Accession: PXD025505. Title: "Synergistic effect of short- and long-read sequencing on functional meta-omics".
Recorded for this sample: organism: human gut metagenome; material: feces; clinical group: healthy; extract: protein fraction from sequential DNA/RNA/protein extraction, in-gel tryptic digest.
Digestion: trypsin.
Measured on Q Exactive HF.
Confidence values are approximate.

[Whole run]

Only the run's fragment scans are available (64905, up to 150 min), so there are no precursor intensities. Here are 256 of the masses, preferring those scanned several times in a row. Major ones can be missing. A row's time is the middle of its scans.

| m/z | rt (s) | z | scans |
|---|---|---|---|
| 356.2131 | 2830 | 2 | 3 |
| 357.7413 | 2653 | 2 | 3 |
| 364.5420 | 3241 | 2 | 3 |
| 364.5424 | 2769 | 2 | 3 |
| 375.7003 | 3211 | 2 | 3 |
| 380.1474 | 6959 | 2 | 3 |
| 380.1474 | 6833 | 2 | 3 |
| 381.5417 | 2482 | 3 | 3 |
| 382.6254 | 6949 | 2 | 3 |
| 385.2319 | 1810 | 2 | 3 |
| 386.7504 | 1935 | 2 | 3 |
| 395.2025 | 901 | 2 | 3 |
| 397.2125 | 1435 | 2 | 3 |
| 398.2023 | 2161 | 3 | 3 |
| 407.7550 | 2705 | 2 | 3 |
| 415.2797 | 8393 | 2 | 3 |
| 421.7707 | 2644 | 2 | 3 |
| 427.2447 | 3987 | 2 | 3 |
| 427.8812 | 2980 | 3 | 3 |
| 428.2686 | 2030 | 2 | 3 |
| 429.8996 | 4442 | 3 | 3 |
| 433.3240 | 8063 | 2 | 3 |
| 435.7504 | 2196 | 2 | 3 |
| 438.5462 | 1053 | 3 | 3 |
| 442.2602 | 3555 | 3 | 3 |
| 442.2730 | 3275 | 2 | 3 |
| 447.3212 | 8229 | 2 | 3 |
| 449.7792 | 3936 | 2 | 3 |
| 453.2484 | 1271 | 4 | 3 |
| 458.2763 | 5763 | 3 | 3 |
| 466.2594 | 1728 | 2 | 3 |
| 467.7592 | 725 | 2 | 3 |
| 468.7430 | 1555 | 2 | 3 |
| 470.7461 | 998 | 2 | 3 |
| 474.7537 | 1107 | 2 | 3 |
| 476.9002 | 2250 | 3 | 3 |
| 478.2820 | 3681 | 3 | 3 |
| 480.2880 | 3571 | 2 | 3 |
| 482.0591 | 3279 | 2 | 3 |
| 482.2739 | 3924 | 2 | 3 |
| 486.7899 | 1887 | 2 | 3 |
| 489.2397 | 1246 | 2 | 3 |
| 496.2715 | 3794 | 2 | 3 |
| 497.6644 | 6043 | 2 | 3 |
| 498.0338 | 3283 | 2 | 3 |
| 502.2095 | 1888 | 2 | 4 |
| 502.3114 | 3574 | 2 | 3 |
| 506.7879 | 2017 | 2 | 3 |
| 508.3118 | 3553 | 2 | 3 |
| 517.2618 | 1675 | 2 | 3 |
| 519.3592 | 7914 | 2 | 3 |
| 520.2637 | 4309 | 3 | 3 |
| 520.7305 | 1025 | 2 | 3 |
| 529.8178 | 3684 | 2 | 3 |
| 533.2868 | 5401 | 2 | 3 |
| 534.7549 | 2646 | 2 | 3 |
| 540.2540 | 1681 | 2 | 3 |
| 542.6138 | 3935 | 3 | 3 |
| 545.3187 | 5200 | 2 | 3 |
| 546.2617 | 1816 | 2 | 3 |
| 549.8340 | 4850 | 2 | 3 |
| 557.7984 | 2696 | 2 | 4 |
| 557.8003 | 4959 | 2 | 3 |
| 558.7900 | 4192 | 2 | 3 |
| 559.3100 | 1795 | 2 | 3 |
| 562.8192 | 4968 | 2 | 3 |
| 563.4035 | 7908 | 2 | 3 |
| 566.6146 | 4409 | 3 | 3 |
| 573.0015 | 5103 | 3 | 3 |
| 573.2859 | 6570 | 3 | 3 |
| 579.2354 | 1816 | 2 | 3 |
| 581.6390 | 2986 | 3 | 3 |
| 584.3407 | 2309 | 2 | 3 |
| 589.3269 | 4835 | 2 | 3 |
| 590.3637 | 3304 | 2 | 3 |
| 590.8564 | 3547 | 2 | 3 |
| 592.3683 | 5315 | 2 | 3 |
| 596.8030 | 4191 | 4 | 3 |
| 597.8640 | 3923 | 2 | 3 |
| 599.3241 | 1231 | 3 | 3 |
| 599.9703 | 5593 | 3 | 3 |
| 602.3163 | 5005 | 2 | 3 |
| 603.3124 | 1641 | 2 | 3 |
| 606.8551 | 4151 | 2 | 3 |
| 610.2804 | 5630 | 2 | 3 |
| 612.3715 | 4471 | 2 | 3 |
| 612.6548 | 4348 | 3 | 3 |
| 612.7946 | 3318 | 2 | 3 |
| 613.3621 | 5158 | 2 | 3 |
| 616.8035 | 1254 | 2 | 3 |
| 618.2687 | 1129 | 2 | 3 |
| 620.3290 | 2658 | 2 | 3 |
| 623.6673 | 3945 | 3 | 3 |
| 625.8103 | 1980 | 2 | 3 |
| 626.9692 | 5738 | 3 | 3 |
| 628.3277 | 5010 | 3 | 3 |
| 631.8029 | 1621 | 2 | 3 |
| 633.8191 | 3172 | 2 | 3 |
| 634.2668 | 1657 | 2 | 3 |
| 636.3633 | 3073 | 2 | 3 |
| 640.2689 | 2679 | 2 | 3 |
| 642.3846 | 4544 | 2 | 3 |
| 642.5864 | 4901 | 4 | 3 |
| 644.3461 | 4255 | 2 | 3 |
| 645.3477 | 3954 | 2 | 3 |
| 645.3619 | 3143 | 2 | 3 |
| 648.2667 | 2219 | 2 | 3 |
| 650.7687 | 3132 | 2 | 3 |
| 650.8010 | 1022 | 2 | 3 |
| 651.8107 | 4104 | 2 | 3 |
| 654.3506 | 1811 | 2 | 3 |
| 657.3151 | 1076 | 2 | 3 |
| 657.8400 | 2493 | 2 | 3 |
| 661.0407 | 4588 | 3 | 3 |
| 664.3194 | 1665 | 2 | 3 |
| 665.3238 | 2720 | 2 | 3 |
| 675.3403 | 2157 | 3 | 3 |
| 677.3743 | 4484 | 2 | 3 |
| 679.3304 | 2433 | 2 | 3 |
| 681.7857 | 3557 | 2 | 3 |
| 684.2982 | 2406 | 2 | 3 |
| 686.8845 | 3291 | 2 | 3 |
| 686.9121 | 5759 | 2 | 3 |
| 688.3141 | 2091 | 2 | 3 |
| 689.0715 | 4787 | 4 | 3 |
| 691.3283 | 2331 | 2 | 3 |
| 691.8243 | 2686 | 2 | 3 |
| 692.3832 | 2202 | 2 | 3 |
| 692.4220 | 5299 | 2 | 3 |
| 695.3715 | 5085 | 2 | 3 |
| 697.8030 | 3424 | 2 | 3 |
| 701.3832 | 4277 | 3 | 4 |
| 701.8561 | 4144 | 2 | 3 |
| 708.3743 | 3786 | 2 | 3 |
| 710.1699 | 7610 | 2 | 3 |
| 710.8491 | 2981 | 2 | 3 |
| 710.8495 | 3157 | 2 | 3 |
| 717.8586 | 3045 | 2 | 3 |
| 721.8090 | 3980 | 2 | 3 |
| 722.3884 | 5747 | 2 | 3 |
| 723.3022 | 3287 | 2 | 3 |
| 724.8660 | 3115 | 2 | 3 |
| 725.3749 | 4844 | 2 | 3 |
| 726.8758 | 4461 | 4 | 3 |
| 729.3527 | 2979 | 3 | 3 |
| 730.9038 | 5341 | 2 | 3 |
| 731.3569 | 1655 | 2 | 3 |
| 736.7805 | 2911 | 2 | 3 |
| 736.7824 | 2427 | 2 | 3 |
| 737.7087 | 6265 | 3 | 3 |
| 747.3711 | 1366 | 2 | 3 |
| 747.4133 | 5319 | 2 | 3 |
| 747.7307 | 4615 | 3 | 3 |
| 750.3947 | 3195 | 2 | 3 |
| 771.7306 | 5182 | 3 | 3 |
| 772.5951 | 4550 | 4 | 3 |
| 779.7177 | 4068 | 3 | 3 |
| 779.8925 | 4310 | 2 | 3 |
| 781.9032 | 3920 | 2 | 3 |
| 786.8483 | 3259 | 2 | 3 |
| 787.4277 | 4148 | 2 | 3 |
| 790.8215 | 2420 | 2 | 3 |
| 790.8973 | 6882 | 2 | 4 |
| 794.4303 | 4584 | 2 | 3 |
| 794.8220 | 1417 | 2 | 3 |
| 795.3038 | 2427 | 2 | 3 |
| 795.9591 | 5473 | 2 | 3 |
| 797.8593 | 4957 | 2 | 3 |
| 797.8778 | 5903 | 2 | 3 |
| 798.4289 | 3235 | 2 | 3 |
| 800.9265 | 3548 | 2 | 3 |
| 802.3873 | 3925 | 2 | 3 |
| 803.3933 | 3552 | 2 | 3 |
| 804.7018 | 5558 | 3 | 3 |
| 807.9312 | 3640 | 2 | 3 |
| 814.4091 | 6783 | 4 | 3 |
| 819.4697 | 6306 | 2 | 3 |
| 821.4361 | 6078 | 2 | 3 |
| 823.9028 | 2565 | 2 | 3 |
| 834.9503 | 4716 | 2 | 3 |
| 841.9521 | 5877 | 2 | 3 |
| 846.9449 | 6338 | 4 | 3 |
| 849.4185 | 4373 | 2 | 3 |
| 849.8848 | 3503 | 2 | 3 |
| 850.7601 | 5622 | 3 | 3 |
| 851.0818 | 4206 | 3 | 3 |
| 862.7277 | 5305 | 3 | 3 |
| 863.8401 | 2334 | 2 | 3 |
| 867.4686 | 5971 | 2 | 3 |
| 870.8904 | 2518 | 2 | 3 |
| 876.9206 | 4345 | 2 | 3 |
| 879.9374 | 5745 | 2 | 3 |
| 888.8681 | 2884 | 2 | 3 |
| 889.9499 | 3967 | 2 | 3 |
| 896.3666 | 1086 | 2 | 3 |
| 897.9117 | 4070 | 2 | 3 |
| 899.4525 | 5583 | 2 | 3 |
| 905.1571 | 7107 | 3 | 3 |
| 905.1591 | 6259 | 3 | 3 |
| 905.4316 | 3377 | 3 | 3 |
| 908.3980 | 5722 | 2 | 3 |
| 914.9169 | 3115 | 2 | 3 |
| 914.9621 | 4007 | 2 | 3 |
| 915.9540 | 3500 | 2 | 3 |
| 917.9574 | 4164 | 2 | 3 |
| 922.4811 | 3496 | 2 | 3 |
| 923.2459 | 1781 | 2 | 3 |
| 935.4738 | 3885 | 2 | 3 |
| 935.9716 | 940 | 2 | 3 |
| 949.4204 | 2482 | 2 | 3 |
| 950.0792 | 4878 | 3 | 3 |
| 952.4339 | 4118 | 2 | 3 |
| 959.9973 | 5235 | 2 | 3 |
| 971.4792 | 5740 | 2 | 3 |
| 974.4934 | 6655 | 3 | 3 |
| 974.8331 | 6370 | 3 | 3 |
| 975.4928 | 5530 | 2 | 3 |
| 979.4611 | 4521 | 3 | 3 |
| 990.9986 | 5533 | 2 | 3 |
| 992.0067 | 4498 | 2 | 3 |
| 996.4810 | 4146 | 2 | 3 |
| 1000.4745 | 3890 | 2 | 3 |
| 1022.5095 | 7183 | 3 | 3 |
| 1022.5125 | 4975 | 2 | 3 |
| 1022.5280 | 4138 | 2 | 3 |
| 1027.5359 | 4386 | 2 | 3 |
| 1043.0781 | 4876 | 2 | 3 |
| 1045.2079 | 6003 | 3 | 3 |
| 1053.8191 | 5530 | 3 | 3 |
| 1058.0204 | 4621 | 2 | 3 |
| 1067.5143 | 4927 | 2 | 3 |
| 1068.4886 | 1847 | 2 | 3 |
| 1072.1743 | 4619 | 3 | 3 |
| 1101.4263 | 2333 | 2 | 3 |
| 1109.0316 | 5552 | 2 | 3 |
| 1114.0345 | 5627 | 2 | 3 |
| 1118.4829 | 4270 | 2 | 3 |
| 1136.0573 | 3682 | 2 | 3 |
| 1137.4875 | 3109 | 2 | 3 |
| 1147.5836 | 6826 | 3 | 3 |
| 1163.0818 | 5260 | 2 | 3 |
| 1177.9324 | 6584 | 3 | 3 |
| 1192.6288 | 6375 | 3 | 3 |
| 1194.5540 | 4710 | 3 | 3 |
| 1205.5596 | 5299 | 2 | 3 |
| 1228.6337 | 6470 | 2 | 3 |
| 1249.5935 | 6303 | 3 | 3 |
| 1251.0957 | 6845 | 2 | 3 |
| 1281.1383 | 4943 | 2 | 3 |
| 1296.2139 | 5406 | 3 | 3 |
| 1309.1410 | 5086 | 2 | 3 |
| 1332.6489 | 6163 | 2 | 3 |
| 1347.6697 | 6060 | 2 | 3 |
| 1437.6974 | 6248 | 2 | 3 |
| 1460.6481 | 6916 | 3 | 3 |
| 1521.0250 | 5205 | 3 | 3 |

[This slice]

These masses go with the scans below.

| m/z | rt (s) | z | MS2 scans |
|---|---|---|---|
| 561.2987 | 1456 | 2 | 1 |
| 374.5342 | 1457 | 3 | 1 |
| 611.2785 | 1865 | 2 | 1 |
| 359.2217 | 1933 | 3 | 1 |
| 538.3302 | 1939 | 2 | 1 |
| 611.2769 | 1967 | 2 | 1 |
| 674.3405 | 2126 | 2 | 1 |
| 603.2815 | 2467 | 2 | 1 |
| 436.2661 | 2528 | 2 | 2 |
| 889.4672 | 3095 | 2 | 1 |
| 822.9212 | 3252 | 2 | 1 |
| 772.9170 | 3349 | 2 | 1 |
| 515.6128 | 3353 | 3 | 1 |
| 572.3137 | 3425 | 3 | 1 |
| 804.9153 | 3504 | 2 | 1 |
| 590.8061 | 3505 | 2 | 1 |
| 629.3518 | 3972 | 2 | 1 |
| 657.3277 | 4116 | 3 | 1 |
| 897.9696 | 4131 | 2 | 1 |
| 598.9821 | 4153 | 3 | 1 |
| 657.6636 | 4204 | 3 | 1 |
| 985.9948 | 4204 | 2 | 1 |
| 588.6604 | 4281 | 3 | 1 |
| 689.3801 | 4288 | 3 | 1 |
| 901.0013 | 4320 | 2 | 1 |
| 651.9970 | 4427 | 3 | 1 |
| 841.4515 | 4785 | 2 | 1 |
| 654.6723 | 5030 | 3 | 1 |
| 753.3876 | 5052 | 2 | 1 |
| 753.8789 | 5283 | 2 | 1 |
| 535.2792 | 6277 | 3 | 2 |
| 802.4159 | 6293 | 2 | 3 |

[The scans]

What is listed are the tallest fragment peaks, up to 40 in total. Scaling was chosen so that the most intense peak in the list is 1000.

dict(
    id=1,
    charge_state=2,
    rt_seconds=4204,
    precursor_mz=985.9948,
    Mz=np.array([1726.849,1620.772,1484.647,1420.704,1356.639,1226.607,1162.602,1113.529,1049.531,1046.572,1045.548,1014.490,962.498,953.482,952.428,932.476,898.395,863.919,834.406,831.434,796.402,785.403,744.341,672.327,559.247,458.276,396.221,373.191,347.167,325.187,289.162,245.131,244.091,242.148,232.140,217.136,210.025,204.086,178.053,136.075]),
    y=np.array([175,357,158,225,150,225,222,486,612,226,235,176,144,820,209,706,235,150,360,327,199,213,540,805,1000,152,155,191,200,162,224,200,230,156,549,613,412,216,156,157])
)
Potential peptides:
1) MIAGLEEISKGEM[Oxidation]YIGGR picked at isotope +1 [85%]
2) none of these [15%]
Matched peaks:
prec-CH4SO++: 953.482
a2: 217.136
y10-CH4SO: 1049.531
y2: 232.140
y10: 1113.529
y8-CH4SO: 834.406
y8: 898.395
y11: 1226.607
y13-CH4SO: 1420.704
y3: 289.162
b2: 245.131
b4: 373.191
Imm-Y: 136.075
internal-IAG: 242.148
y9-CH4SO: 962.498

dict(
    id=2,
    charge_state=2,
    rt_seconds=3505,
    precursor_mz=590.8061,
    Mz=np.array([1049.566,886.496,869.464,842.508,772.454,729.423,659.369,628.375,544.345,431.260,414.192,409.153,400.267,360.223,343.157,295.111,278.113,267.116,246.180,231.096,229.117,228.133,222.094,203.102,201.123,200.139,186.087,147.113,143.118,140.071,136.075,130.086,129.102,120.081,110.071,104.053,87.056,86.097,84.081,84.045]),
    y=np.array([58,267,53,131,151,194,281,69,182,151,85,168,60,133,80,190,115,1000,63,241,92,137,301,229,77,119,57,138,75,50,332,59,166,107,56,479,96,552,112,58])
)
Potential peptides:
1) MYNIDLANVK [99%]
Matched peaks:
a2: 267.116
Imm-L/I: 86.097
Imm-M: 104.053
Imm-Y: 136.075
y6: 659.369
y8: 886.496
b2: 295.111
y5: 544.345
b3: 409.153
y1-H2O: 129.102
y7: 772.454
y4: 431.260
y1: 147.113
internal-NI: 228.133
y3: 360.223
internal-NI-CO: 200.139
internal-YN: 278.113
Imm-K-NH3: 84.081
Imm-N: 87.056
internal-ID: 229.117
internal-ID-CO: 201.123
y2: 246.180
y1-NH3: 130.086
y9: 1049.566
internal-AN: 186.087
y8-NH3: 869.464
Looks chimeric with: TEVQGAVEIITIDRPK (3+), giving b2 231.096, y3 400.267, y5 628.375, y6 729.423, y7 842.508

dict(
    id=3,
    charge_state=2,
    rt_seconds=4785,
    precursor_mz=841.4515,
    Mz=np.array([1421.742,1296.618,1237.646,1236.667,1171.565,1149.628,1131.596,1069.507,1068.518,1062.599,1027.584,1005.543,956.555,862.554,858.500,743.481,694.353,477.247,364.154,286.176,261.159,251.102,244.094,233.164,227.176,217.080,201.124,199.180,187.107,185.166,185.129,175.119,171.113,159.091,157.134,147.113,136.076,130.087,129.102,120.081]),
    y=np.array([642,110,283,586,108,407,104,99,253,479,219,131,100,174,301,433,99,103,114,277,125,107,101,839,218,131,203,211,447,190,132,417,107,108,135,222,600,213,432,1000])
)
Potential peptides:
1) FIGGASSGFDAGTIILR [90%]
Matched peaks:
Imm-F: 120.081
a2: 233.164
y15: 1421.742
y12: 1236.667
y10: 1062.599
y7: 743.481
y1: 175.119
y11: 1149.628
y8: 858.500
internal-II: 227.176
internal-II-CO: 199.180
b2: 261.159
internal-IG: 171.113
y11-H2O: 1131.596
internal-DAG: 244.094

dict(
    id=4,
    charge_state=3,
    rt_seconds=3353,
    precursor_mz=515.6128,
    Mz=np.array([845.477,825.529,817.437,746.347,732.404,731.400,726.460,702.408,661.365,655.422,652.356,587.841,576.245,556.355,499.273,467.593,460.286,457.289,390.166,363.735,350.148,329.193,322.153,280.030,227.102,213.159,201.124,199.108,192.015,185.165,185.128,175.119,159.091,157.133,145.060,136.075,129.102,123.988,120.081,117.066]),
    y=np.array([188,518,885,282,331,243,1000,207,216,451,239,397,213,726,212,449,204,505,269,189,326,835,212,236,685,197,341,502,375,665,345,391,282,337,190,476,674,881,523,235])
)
Potential peptides:
1) GSPEYWVAVVKPGR [99%]
Matched peaks:
y7: 726.460
y3: 329.193
y5: 556.355
y8: 825.529
y4: 457.289
Imm-Y: 136.075
y6: 655.422
y12+++: 467.593
y10++: 587.841
y1: 175.119
internal-PEYWVA: 746.347
Imm-W: 159.091
internal-PEY: 390.166
y11++: 652.356
a2: 117.066
internal-PEYW: 576.245
b2: 145.060
y7++: 363.735

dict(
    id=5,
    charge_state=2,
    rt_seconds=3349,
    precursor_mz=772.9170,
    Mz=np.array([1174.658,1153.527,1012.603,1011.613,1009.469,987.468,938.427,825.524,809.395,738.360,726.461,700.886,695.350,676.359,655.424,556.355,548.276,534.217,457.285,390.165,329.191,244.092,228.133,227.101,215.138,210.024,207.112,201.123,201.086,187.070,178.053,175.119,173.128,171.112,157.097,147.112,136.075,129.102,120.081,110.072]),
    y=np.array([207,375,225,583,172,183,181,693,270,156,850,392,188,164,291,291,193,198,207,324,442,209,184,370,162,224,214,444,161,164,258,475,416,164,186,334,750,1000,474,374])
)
The same neutral mass as scan 4, at another charge and at about the same time. Shared peaks include scan 4's y1, y3, y4, y5, y6, y7 and y8.
Potential peptides:
1) GSPEYWVAVVKPGR [99%]
Matched peaks:
y7: 726.461
Imm-Y: 136.075
y8: 825.524
y9: 1011.613
y1: 175.119
y3: 329.191
y12++: 700.886
internal-PE: 227.101
internal-PEY: 390.165
y6: 655.424
y5: 556.355
y10: 1174.658
y4: 457.285
b5: 534.217
internal-VA: 171.112

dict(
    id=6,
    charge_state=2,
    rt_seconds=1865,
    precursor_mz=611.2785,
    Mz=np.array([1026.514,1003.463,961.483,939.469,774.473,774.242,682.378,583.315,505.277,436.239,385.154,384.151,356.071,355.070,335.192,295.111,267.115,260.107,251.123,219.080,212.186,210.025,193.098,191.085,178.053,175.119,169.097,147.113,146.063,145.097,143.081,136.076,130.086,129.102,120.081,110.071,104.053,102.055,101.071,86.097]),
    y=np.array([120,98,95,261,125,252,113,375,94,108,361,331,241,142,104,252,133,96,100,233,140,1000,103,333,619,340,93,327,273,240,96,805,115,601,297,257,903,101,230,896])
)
Potential peptides:
1) MSSSM[Oxidation]VFTTSK [99%]
Matched peaks:
Imm-M: 104.053
y1-H2O: 129.102
y5: 583.315
a2: 191.085
y1: 147.113
Imm-F: 120.081
b2: 219.080
y10-CH4SO: 1026.514
y1-NH3: 130.086
y6: 682.378
y4: 436.239
y3: 335.192
y9: 1003.463

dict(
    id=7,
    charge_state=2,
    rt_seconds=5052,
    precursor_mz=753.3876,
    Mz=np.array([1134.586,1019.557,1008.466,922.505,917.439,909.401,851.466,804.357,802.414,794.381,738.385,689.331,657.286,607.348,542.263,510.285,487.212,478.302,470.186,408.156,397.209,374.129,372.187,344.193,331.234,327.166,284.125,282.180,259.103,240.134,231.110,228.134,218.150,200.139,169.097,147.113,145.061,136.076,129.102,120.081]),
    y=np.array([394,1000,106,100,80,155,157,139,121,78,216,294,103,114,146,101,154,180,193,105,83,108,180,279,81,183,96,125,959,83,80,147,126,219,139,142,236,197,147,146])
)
Potential peptides:
1) SGNIDPAIMEFIAK [99%]
Matched peaks:
y9: 1019.557
b3: 259.103
y10: 1134.586
internal-PAIMEF: 689.331
a4: 344.193
b2: 145.061
y2-H2O: 200.139
y6: 738.385
b5-NH3: 470.186
b4: 372.187
y4: 478.302
y7: 851.466
b5: 487.212
internal-NI: 228.134
y1-H2O: 129.102
Imm-F: 120.081
internal-PAIME: 542.263
y1: 147.113
internal-PA: 169.097
y2: 218.150
internal-PAI: 282.180
y5: 607.348
internal-MEF: 408.156
y9++: 510.285
y8: 922.505
internal-DPA: 284.125
internal-IDPA: 397.209
y3: 331.234
a3: 231.110

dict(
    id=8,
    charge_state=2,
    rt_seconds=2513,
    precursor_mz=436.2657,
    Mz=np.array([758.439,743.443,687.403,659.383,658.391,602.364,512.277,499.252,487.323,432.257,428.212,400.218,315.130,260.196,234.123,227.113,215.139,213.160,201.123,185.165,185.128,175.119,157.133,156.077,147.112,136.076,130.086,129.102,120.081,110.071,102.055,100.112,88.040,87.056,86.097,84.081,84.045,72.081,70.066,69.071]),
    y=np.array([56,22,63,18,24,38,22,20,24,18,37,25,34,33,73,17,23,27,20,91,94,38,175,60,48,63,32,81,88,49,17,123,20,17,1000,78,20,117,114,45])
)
Potential peptides:
1) IAGEQLIK [35%]
2) IAAENILK [20%]
3) ALAENILK [20%]
4) none of these [25%]
The fragments do not clearly separate these candidates.
Matched peaks under the best match:
Imm-L/I: 86.097
a2: 157.133
b2: 185.128
y1-H2O: 129.102
Imm-K-NH3: 84.081
y6: 687.403
y7: 758.439
y1: 147.112
internal-GEQL: 428.212
internal-GEQ: 315.130
y2: 260.196
y1-NH3: 130.086
b5: 499.252
Imm-E-H2O: 84.045
Imm-E: 102.055

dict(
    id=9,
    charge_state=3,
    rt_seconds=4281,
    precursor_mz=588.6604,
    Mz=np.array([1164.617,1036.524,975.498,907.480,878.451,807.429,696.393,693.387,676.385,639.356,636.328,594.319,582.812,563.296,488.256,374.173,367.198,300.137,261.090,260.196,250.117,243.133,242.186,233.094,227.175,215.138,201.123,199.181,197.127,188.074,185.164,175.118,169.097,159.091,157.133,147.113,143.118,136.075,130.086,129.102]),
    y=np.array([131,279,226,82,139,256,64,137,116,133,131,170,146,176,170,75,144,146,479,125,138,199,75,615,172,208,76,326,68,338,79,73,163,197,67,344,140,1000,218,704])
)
Potential peptides:
1) MEIILKEDVVNLGYK [99%]
Matched peaks:
Imm-Y: 136.075
y1-H2O: 129.102
a2: 233.094
b2: 261.090
y1: 147.113
internal-II-CO: 199.181
y9: 1036.524
y1-NH3: 130.086
internal-EI-CO: 215.138
internal-EI: 243.133
internal-II: 227.175
y5: 594.319
y10++: 582.812
y3: 367.198
y6: 693.387
y11++: 639.356
y10: 1164.617
y8: 907.480
b3: 374.173
internal-LK: 242.186

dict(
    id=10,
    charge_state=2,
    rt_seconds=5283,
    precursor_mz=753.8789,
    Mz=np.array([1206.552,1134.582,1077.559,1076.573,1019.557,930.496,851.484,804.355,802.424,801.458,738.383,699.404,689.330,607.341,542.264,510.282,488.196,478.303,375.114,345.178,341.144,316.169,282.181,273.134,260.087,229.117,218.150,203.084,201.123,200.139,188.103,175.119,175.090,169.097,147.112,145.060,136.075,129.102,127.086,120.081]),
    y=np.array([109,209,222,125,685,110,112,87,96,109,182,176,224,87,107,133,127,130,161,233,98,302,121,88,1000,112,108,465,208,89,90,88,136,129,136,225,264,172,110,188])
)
Relative to scan 7, this peptide measures about 0.98 Da heavier. Shared peaks include that scan's y1, y2, y4, y5, y6, y9, y9++ and y10. Moved by the same mass: that scan's b3 to 260.087, b5 to 488.196.
Potential peptides:
1) SGN[Deamidated]IDPAIMEFIAK [98%]
Matched peaks:
b3: 260.087
y9: 1019.557
internal-AIM: 316.169
b2: 145.060
internal-PAIMEF: 689.330
y10: 1134.582
y2-NH3: 201.123
Imm-F: 120.081
y6: 738.383
y1-H2O: 129.102
y1: 147.112
y9++: 510.282
y4: 478.303
internal-PA: 169.097
b5: 488.196
internal-PAI: 282.181
internal-N[Deamidated]I: 229.117
y2: 218.150
internal-PAIME: 542.264
y2-H2O: 200.139
y5: 607.341

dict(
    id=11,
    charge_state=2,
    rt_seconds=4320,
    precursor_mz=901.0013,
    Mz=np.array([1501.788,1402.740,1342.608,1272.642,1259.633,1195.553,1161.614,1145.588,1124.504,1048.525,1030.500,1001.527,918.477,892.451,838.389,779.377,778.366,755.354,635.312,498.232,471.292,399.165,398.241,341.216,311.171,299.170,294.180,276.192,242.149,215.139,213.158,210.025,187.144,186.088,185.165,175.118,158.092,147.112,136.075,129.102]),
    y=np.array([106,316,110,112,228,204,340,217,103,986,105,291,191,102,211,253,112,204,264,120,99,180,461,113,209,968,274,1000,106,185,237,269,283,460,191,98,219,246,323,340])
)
Potential peptides:
1) NAIVLQLPIGKEDDFK picked at isotope +1 [99%]
Matched peaks:
y9: 1048.525
b3: 299.170
b4: 398.241
b2: 186.088
y1-H2O: 129.102
y10: 1161.614
y12: 1402.740
y2: 294.180
y1: 147.112
internal-IV: 213.158
a2: 158.092
y7: 838.389
internal-IV-CO: 185.165
internal-VLQ: 341.216
y11-NH3: 1272.642
internal-LQ: 242.149
y9-H2O: 1030.500

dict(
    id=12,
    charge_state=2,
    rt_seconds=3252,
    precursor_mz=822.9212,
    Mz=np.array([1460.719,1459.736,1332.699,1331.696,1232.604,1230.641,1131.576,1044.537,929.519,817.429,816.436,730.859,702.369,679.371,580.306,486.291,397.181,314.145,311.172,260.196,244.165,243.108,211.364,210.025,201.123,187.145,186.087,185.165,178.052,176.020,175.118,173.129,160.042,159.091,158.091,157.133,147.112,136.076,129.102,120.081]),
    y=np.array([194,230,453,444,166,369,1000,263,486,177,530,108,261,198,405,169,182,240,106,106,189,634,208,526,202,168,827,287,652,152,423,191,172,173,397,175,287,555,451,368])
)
Potential peptides:
1) NAGATVSDIHVYLER [99%]
Matched peaks:
y9: 1131.576
b2: 186.087
b3: 243.108
Imm-Y: 136.076
y6: 816.436
y7: 929.519
y11 M+1: 1332.699
y11: 1331.696
y1: 175.118
y4: 580.306
a2: 158.091
y10: 1230.641
y8: 1044.537
b4: 314.145
y13: 1459.736
internal-TV: 201.123
y5: 679.371
internal-TV-CO: 173.129
b5-H2O: 397.181

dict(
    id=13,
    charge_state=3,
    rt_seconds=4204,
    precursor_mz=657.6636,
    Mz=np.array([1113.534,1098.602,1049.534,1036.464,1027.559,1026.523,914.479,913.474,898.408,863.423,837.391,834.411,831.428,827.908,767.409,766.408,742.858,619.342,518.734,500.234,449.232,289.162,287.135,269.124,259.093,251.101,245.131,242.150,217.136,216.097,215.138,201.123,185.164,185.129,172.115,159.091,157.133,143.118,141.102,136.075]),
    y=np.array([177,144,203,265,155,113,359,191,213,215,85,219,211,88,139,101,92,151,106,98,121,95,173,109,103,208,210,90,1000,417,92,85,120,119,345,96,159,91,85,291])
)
Potential peptides:
1) MIAGLEEISKGEM[Oxidation]YIGGR picked at isotope +1 [90%]
Matched peaks:
a2: 217.136
Imm-Y: 136.075
y8-CH4SO: 834.411
y16++: 863.423
y8: 898.408
y16-CH4SO++: 831.428
b2: 245.131
y10-CH4SO: 1049.534
y10: 1113.534
y3: 289.162
y13++: 742.858
internal-IAG: 242.150
y15++: 827.908

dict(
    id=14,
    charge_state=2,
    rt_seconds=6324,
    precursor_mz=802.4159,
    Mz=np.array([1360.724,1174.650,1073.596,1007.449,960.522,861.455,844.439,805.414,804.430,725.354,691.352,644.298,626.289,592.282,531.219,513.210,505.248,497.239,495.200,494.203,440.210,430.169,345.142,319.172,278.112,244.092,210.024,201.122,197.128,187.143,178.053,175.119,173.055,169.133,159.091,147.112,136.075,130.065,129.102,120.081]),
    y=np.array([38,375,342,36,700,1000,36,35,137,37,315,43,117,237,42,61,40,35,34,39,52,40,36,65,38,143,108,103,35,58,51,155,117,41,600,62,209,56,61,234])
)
Potential peptides:
1) DGAWTLVGIVSWGSR [99%]
Matched peaks:
y8: 861.455
y9: 960.522
Imm-W: 159.091
y11: 1174.650
y10: 1073.596
y6: 691.352
y5: 592.282
y1: 175.119
b3: 244.092
y7: 804.430
b6-H2O: 626.289
b2: 173.055
y3: 319.172
b5-H2O: 513.210
b6: 644.298
b5: 531.219
y4: 505.248
b4: 430.169
y12: 1360.724
b7-H2O: 725.354
y8-NH3: 844.439

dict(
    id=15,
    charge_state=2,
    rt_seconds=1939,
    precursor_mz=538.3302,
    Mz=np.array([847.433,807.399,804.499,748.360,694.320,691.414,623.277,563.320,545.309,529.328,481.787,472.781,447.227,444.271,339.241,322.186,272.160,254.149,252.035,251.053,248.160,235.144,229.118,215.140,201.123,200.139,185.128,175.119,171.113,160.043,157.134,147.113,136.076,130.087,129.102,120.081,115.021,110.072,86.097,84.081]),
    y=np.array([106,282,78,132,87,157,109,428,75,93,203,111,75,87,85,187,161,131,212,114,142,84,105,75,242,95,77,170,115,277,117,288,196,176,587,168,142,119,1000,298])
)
Potential peptides:
1) LGTLKPAFTK [99%]
Matched peaks:
Imm-L/I: 86.097
y1-H2O: 129.102
y5: 563.320
Imm-K-NH3: 84.081
y1: 147.113
y9++: 481.787
y1-NH3: 130.087
Imm-F: 120.081
b3: 272.160
y6: 691.414
y2: 248.160
b3-H2O: 254.149
b2: 171.113
y9-H2O++: 472.781
prec-H2O++: 529.328
y8-H2O++: 444.271
internal-LKP: 339.241
y7: 804.499
internal-TL: 215.140
y5-H2O: 545.309

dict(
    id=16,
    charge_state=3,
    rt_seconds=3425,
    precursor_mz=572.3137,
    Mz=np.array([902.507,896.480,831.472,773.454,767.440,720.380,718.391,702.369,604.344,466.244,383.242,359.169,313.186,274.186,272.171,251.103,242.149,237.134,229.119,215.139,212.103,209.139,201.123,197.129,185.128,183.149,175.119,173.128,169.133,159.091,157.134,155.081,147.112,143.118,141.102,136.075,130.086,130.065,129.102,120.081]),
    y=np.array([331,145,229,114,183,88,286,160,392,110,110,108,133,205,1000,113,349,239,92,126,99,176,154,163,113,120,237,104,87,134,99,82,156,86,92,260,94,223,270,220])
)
Potential peptides:
1) HVPVWTVEN[Deamidated]GIVHVK [80%]
2) none of these [20%]
Matched peaks:
y1-H2O: 129.102
b2: 237.134
y7: 767.440
a2: 209.139
b6-H2O: 702.369
y1: 147.112
y8: 896.480
Imm-W: 159.091
y3: 383.242
y1-NH3: 130.086
b6: 720.380

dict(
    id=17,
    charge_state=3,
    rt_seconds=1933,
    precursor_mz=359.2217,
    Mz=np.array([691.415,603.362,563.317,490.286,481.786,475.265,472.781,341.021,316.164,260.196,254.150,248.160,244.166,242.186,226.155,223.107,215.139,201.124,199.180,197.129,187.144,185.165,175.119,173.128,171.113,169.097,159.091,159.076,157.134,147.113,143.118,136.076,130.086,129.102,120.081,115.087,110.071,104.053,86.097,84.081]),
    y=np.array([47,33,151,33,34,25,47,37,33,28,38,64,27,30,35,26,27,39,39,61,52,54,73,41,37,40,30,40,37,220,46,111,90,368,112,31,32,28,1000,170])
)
Same neutral mass as scan 15, at another charge and at about the same time. Shared peaks include scan 15's b2, y1, y2, y5, y6 and y9++.
Potential peptides:
1) LGTLKPAFTK [99%]
Matched peaks:
Imm-L/I: 86.097
y1-H2O: 129.102
y1: 147.113
Imm-K-NH3: 84.081
y5: 563.317
Imm-F: 120.081
y1-NH3: 130.086
y2: 248.160
internal-TL-H2O: 197.129
internal-TL-CO: 187.144
y9-H2O++: 472.781
y6: 691.415
a2: 143.118
internal-PA: 169.097
internal-GT: 159.076
b3-H2O: 254.150
b2: 171.113
internal-KP: 226.155
y9++: 481.786
internal-PAF: 316.164
internal-LK: 242.186
internal-TL: 215.139
a3: 244.166

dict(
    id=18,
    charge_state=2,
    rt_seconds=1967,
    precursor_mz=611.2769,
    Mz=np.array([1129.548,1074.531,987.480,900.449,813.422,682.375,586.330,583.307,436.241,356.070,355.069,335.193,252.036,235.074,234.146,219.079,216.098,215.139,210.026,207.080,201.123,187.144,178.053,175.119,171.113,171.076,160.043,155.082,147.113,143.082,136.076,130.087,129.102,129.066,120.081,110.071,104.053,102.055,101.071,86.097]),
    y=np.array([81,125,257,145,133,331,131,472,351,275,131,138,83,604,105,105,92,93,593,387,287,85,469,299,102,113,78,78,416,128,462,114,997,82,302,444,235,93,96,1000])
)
The same precursor as scan 6, but 2 min later. A modification may sit on another residue here, which would move the fragments between the two sites. The peaks in common include scan 6's y1, y3, y4, y5 and y6.
Potential peptides:
1) M[Oxidation]SSSMVFTTSK [99%]
Matched peaks:
y1-H2O: 129.102
b2: 235.074
y5: 583.307
y1: 147.113
a2: 207.080
y4: 436.241
y6: 682.375
Imm-F: 120.081
y9: 987.480
Imm-M: 104.053
y8: 900.449
y3: 335.193
y7: 813.422
y10: 1074.531
y1-NH3: 130.087
b2-CH4SO: 171.076
y2: 234.146

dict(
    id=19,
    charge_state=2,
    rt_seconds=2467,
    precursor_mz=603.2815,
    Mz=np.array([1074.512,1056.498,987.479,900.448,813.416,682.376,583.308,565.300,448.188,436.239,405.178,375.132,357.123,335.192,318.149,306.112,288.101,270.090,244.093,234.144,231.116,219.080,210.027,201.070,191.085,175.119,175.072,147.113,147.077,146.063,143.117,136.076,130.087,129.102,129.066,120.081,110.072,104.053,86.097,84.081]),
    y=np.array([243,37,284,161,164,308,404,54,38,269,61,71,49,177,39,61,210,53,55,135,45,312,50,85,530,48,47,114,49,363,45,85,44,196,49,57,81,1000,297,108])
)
Relative to scan 18, this peptide measures about 15.99 Da lighter. Shared peaks include scan 18's y3, y4, y5, y6, y7, y8, y9 and y10. Moved by the same mass: scan 18's b2 to 219.080.
Potential peptides:
1) MSSSMVFTTSK [99%]
Matched peaks:
Imm-M: 104.053
a2: 191.085
y5: 583.308
b2: 219.080
y6: 682.376
y9: 987.479
y4: 436.239
y10: 1074.512
b3-H2O: 288.101
y1-H2O: 129.102
y3: 335.192
y7: 813.416
y8: 900.448
y2: 234.144
y1: 147.113
Imm-K-NH3: 84.081
b2-H2O: 201.070
b4-H2O: 375.132
internal-SSMV: 405.178
b3: 306.112
Imm-F: 120.081
y5-H2O: 565.300
internal-SS-CO: 147.077
internal-SS: 175.072
internal-MV: 231.116
y1-NH3: 130.087
internal-SMV: 318.149
y10-H2O: 1056.498

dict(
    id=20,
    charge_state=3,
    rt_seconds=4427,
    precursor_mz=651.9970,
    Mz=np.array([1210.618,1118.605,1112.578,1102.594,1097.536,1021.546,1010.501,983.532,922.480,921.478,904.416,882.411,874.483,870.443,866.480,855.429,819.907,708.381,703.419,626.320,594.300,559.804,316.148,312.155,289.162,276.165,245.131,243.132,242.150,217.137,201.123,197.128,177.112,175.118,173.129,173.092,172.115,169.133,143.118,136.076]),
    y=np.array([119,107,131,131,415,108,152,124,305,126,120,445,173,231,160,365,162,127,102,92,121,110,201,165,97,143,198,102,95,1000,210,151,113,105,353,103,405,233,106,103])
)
Potential peptides:
1) MIAGLEEISKGEMYIGGR [90%]
Matched peaks:
a2: 217.137
y8: 882.411
y10: 1097.536
y16++: 855.429
internal-IS-CO: 173.129
internal-IS: 201.123
b2: 245.131
y15++: 819.907
y9: 1010.501
y11: 1210.618
y1: 175.118
Imm-Y: 136.076
internal-LE: 243.132
y3: 289.162
internal-IAG: 242.150

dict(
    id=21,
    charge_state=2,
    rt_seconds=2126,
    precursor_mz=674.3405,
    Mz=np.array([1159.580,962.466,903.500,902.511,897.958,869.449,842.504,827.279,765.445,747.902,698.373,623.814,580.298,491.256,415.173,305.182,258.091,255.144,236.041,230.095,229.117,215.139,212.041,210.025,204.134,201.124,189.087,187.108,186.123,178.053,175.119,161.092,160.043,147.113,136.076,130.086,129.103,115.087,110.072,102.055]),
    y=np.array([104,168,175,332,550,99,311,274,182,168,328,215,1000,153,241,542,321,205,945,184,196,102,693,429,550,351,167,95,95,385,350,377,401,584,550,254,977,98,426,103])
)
Potential peptides:
1) TSPC[Carbamidomethyl]HFTLVTGK [99%]
Matched peaks:
y10++: 580.298
y1-H2O: 129.103
y1: 147.113
y2: 204.134
y3: 305.182
Imm-H: 110.072
a2: 161.092
y8: 902.511
y1-NH3: 130.086
y11++: 623.814
y7: 765.445
b2: 189.087
y10: 1159.580
y2-H2O: 186.123
y2-NH3: 187.108

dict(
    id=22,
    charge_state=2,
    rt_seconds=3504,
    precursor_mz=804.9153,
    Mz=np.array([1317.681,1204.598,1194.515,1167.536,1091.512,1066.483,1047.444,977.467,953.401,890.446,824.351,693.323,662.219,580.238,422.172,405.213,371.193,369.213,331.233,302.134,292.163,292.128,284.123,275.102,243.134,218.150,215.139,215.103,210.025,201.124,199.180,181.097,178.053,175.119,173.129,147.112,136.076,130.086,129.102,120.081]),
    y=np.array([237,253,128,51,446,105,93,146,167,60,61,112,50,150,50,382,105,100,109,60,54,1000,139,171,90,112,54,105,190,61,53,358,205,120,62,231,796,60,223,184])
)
Potential peptides:
1) YQLINSDSEEVLAK [90%]
Matched peaks:
b2: 292.128
Imm-Y: 136.076
y10: 1091.512
b3: 405.213
y11: 1204.598
y12: 1317.681
y1: 147.112
y1-H2O: 129.102
b2-NH3: 275.102
y9: 977.467
y2: 218.150
y3: 331.233
y2-NH3: 201.124
y8: 890.446
y1-NH3: 130.086

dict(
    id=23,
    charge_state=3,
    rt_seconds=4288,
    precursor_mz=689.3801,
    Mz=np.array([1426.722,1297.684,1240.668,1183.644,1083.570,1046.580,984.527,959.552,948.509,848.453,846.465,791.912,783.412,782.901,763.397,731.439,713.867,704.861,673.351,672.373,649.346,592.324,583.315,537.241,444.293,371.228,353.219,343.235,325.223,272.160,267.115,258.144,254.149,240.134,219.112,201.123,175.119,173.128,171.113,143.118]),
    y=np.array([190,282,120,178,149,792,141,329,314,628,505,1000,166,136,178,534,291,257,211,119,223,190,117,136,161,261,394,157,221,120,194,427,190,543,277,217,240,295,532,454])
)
Potential peptides:
1) VASLIGVEGGHSIDSSLGVLR [99%]
Matched peaks:
y16++: 791.912
y10: 1046.580
y17++: 848.453
b3-H2O: 240.134
y7: 731.439
b2: 171.113
y8: 846.465
a2: 143.118
b3: 258.144
b4-H2O: 353.219
y9: 959.552
y19++: 948.509
internal-SL-CO: 173.128
y14++: 713.867
y13: 1297.684
b4: 371.228
y14-H2O++: 704.861
y1: 175.119
y13++: 649.346
internal-SL: 201.123
y14: 1426.722
internal-ASL-H2O: 254.149
y11++: 592.324
y15++: 763.397
y11: 1183.644
y4: 444.293
a4: 343.235
y16-H2O++: 782.901
y12: 1240.668
internal-ASL: 272.160
y11-H2O++: 583.315

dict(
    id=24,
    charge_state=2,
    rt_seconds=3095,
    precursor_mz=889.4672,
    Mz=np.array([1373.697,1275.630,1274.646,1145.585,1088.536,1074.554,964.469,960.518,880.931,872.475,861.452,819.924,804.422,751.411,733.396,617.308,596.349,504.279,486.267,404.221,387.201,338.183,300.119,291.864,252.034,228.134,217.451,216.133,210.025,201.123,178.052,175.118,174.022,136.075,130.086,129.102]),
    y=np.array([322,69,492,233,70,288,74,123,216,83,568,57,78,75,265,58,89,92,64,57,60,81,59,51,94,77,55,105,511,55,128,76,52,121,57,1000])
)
Potential peptides:
1) EFKVEANVGAPQVAYR [99%]
Matched peaks:
y8: 861.452
y12: 1274.646
y13: 1373.697
y10: 1074.554
y6: 733.396
y11: 1145.585
prec-NH3++: 880.931
y9: 960.518
Imm-Y: 136.075
b4: 504.279
y2: 338.183
y7: 804.422
internal-QV: 228.134
y1: 175.118
y14++: 751.411
b4-H2O: 486.267
b3-H2O: 387.201

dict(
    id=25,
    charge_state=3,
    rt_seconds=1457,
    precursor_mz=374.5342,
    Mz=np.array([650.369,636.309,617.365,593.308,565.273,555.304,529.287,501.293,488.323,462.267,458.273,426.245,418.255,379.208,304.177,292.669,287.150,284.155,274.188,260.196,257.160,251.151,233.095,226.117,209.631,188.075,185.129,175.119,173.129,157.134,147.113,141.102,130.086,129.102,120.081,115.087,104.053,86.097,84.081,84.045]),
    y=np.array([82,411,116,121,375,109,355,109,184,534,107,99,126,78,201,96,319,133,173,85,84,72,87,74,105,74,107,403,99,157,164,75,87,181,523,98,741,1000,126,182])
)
Potential peptides:
1) FRPQMSTVR [99%]
Matched peaks:
Imm-M: 104.053
y4: 462.267
Imm-F: 120.081
y1: 175.119
b4: 529.287
b2-NH3: 287.150
b2: 304.177
Imm-Q-NH3: 84.045
y2: 274.188
y5: 593.308
a4: 501.293
y2-NH3: 257.160
internal-PQ: 226.117

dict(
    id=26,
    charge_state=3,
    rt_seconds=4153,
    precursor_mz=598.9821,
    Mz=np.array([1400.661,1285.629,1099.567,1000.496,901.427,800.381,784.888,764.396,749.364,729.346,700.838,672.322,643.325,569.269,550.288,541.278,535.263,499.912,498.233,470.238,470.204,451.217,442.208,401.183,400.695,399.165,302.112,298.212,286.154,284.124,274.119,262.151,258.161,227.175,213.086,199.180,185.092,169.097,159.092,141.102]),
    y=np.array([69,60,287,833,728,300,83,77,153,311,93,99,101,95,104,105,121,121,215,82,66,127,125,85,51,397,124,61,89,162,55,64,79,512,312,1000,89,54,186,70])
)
Potential peptides:
1) LIAPDWVVTAGHC[Carbamidomethyl]ISR [99%]
Matched peaks:
a2: 199.180
y9: 1000.496
y8: 901.427
b2: 227.175
internal-PDW: 399.165
internal-PD: 213.086
y6: 729.346
y7: 800.381
y10: 1099.567
internal-PDWV: 498.233
Imm-W: 159.092
internal-APD: 284.124
y13++: 749.364
y8++: 451.217
y8-H2O++: 442.208
internal-DW: 302.112
y4: 535.263
y13+++: 499.912
y10-H2O++: 541.278
y10++: 550.288
y11++: 643.325
y5: 672.322
y12++: 700.838
internal-WV: 286.154
internal-PD-CO: 185.092
internal-DWV: 401.183
y14++: 784.888
internal-WV-CO: 258.161
internal-AP-CO: 141.102
y12: 1400.661
internal-APDW: 470.204
y2: 262.151
b3: 298.212
internal-C[Carbamidomethyl]I: 274.119
internal-AP: 169.097
y7++: 400.695

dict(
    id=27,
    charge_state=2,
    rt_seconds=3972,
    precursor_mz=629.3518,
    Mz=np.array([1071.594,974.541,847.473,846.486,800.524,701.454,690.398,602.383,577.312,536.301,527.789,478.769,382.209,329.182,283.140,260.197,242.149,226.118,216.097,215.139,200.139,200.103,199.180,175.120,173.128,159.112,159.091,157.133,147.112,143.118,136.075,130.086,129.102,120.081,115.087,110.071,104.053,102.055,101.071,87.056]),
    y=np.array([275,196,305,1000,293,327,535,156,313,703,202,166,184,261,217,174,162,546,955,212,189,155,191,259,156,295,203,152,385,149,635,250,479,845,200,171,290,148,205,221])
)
Potential peptides:
1) SVPQGVIGLMTR [99%]
Matched peaks:
y8: 846.486
y10++: 536.301
y6: 690.398
y5: 577.312
a2: 159.112
Imm-M: 104.053
y10: 1071.594
y1: 175.120
internal-PQG: 283.140
Imm-Q: 101.071
y10-NH3++: 527.789
y9: 974.541
internal-VPQG: 382.209
y9-H2O++: 478.769

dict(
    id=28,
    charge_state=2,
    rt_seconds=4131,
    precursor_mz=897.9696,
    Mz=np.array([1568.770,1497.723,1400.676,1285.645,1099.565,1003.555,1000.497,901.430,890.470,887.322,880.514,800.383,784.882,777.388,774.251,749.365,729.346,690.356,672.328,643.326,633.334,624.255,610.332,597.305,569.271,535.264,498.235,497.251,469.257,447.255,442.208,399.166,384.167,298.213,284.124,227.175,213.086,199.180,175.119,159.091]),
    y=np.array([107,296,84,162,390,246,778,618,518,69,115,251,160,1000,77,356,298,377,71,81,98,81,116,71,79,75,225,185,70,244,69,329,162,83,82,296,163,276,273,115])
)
Same neutral mass as scan 26, at another charge and at about the same time. Shared peaks include that scan's y7, y8, y9, y10, y11++, y12, y13++ and y14++.
Potential peptides:
1) LIAPDWVVTAGHC[Carbamidomethyl]ISR [99%]
Matched peaks:
y9: 1000.497
y8: 901.430
y10: 1099.565
y13++: 749.365
internal-PDW: 399.166
y6: 729.346
y13: 1497.723
b2: 227.175
a2: 199.180
y1: 175.119
y7: 800.383
internal-PDWV: 498.235
internal-PD: 213.086
y11: 1285.645
y14++: 784.882
Imm-W: 159.091
y14: 1568.770
y12: 1400.676
b3: 298.213
internal-APD: 284.124
y11++: 643.326
y4: 535.264
y5: 672.328
internal-PDWVV: 597.305

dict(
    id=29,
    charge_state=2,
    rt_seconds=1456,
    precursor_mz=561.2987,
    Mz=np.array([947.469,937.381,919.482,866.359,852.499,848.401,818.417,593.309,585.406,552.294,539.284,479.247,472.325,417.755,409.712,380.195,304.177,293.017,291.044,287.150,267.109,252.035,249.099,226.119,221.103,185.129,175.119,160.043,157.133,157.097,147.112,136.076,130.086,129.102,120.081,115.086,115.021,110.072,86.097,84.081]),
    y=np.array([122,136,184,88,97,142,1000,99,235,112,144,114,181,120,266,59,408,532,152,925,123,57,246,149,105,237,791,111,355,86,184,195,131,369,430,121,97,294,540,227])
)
Same neutral mass as scan 25, in a different charge state and at about the same time. Shared peaks include that scan's b2, y1 and y5.
Potential peptides:
1) FRPQMSTVR [95%]
Matched peaks:
y7: 818.417
b2-NH3: 287.150
y1: 175.119
Imm-F: 120.081
b2: 304.177
y7++: 409.712
a8: 919.482
internal-PQ: 226.119
b7: 848.401
b8: 947.469
y8-NH3++: 479.247
prec-H2O++: 552.294
y5: 593.309

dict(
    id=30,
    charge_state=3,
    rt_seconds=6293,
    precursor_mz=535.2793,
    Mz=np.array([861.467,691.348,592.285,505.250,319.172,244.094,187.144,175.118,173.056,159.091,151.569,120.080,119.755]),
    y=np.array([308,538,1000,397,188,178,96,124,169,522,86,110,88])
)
Same neutral mass as scan 14, at another charge. Shared peaks include scan 14's b2, b3, y1, y3, y4, y5, y6 and y8.
Potential peptides:
1) DGAWTLVGIVSWGSR [99%]
Matched peaks:
y5: 592.285
y6: 691.348
Imm-W: 159.091
y4: 505.250
y8: 861.467
y3: 319.172
b3: 244.094
b2: 173.056
y1: 175.118

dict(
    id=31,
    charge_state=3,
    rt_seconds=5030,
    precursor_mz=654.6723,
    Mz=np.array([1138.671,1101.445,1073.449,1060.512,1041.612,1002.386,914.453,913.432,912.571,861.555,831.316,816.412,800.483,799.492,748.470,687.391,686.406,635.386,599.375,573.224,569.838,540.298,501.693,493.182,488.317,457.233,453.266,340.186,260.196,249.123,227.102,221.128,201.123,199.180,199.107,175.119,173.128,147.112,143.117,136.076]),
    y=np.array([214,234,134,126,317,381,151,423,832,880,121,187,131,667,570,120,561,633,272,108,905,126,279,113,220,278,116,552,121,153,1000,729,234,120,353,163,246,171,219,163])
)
Potential peptides:
1) ARDDDSGNNGVILFSILR [90%]
Matched peaks:
y7: 861.555
y5: 635.386
y6: 748.470
b10: 1002.386
b10++: 501.693
b11: 1101.445
y4: 488.317
y1: 175.119
b8: 831.316
b10-NH3++: 493.182
b5: 573.224

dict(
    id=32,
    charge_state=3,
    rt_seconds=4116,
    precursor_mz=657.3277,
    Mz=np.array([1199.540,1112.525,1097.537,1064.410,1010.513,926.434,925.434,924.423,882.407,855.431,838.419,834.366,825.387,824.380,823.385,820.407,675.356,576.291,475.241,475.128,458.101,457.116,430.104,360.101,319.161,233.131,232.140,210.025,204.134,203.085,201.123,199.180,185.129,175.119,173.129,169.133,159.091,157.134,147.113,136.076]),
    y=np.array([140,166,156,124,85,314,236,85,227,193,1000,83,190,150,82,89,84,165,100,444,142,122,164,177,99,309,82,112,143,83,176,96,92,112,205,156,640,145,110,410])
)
Relative to scan 20, this peptide measures about 15.99 Da heavier. The peaks in common include that scan's y1, y8, y9, y10 and y16++.
Potential peptides:
1) M[Oxidation]IAGLEEISKGEMYIGGR [90%]
Matched peaks:
Imm-Y: 136.076
a2: 233.131
y8: 882.407
y16++: 855.431
y7: 825.387
y10: 1097.537
y1: 175.119
y9: 1010.513
y2: 232.140

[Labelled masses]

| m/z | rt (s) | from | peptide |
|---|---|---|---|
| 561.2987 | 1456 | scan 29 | FRPQMSTVR |
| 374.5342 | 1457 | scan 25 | FRPQMSTVR |
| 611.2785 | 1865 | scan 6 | MSSSM[Oxidation]VFTTSK |
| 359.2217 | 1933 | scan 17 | LGTLKPAFTK |
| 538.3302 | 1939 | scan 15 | LGTLKPAFTK |
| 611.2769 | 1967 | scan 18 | M[Oxidation]SSSMVFTTSK |
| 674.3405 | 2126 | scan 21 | TSPC[Carbamidomethyl]HFTLVTGK |
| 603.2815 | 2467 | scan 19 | MSSSMVFTTSK |
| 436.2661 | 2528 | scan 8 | IAGEQLIK (only a guess) |
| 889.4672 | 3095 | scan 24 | EFKVEANVGAPQVAYR |
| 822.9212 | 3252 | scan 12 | NAGATVSDIHVYLER |
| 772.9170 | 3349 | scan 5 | GSPEYWVAVVKPGR |
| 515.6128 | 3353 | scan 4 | GSPEYWVAVVKPGR |
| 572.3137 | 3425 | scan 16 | HVPVWTVEN[Deamidated]GIVHVK (uncertain) |
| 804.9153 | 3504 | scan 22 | YQLINSDSEEVLAK |
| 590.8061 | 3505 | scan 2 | MYNIDLANVK |
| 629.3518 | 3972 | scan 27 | SVPQGVIGLMTR |
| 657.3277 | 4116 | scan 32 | M[Oxidation]IAGLEEISKGEMYIGGR |
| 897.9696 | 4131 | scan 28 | LIAPDWVVTAGHC[Carbamidomethyl]ISR |
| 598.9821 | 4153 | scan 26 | LIAPDWVVTAGHC[Carbamidomethyl]ISR |
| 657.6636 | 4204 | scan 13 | MIAGLEEISKGEM[Oxidation]YIGGR picked at isotope +1 |
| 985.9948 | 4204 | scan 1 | MIAGLEEISKGEM[Oxidation]YIGGR picked at isotope +1 |
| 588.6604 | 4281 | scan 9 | MEIILKEDVVNLGYK |
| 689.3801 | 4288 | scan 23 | VASLIGVEGGHSIDSSLGVLR |
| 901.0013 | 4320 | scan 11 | NAIVLQLPIGKEDDFK picked at isotope +1 |
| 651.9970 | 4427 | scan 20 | MIAGLEEISKGEMYIGGR |
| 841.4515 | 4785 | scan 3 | FIGGASSGFDAGTIILR |
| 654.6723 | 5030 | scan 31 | ARDDDSGNNGVILFSILR |
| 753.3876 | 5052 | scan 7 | SGNIDPAIMEFIAK |
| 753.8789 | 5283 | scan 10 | SGN[Deamidated]IDPAIMEFIAK |
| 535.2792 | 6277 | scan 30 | DGAWTLVGIVSWGSR |
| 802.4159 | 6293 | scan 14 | DGAWTLVGIVSWGSR |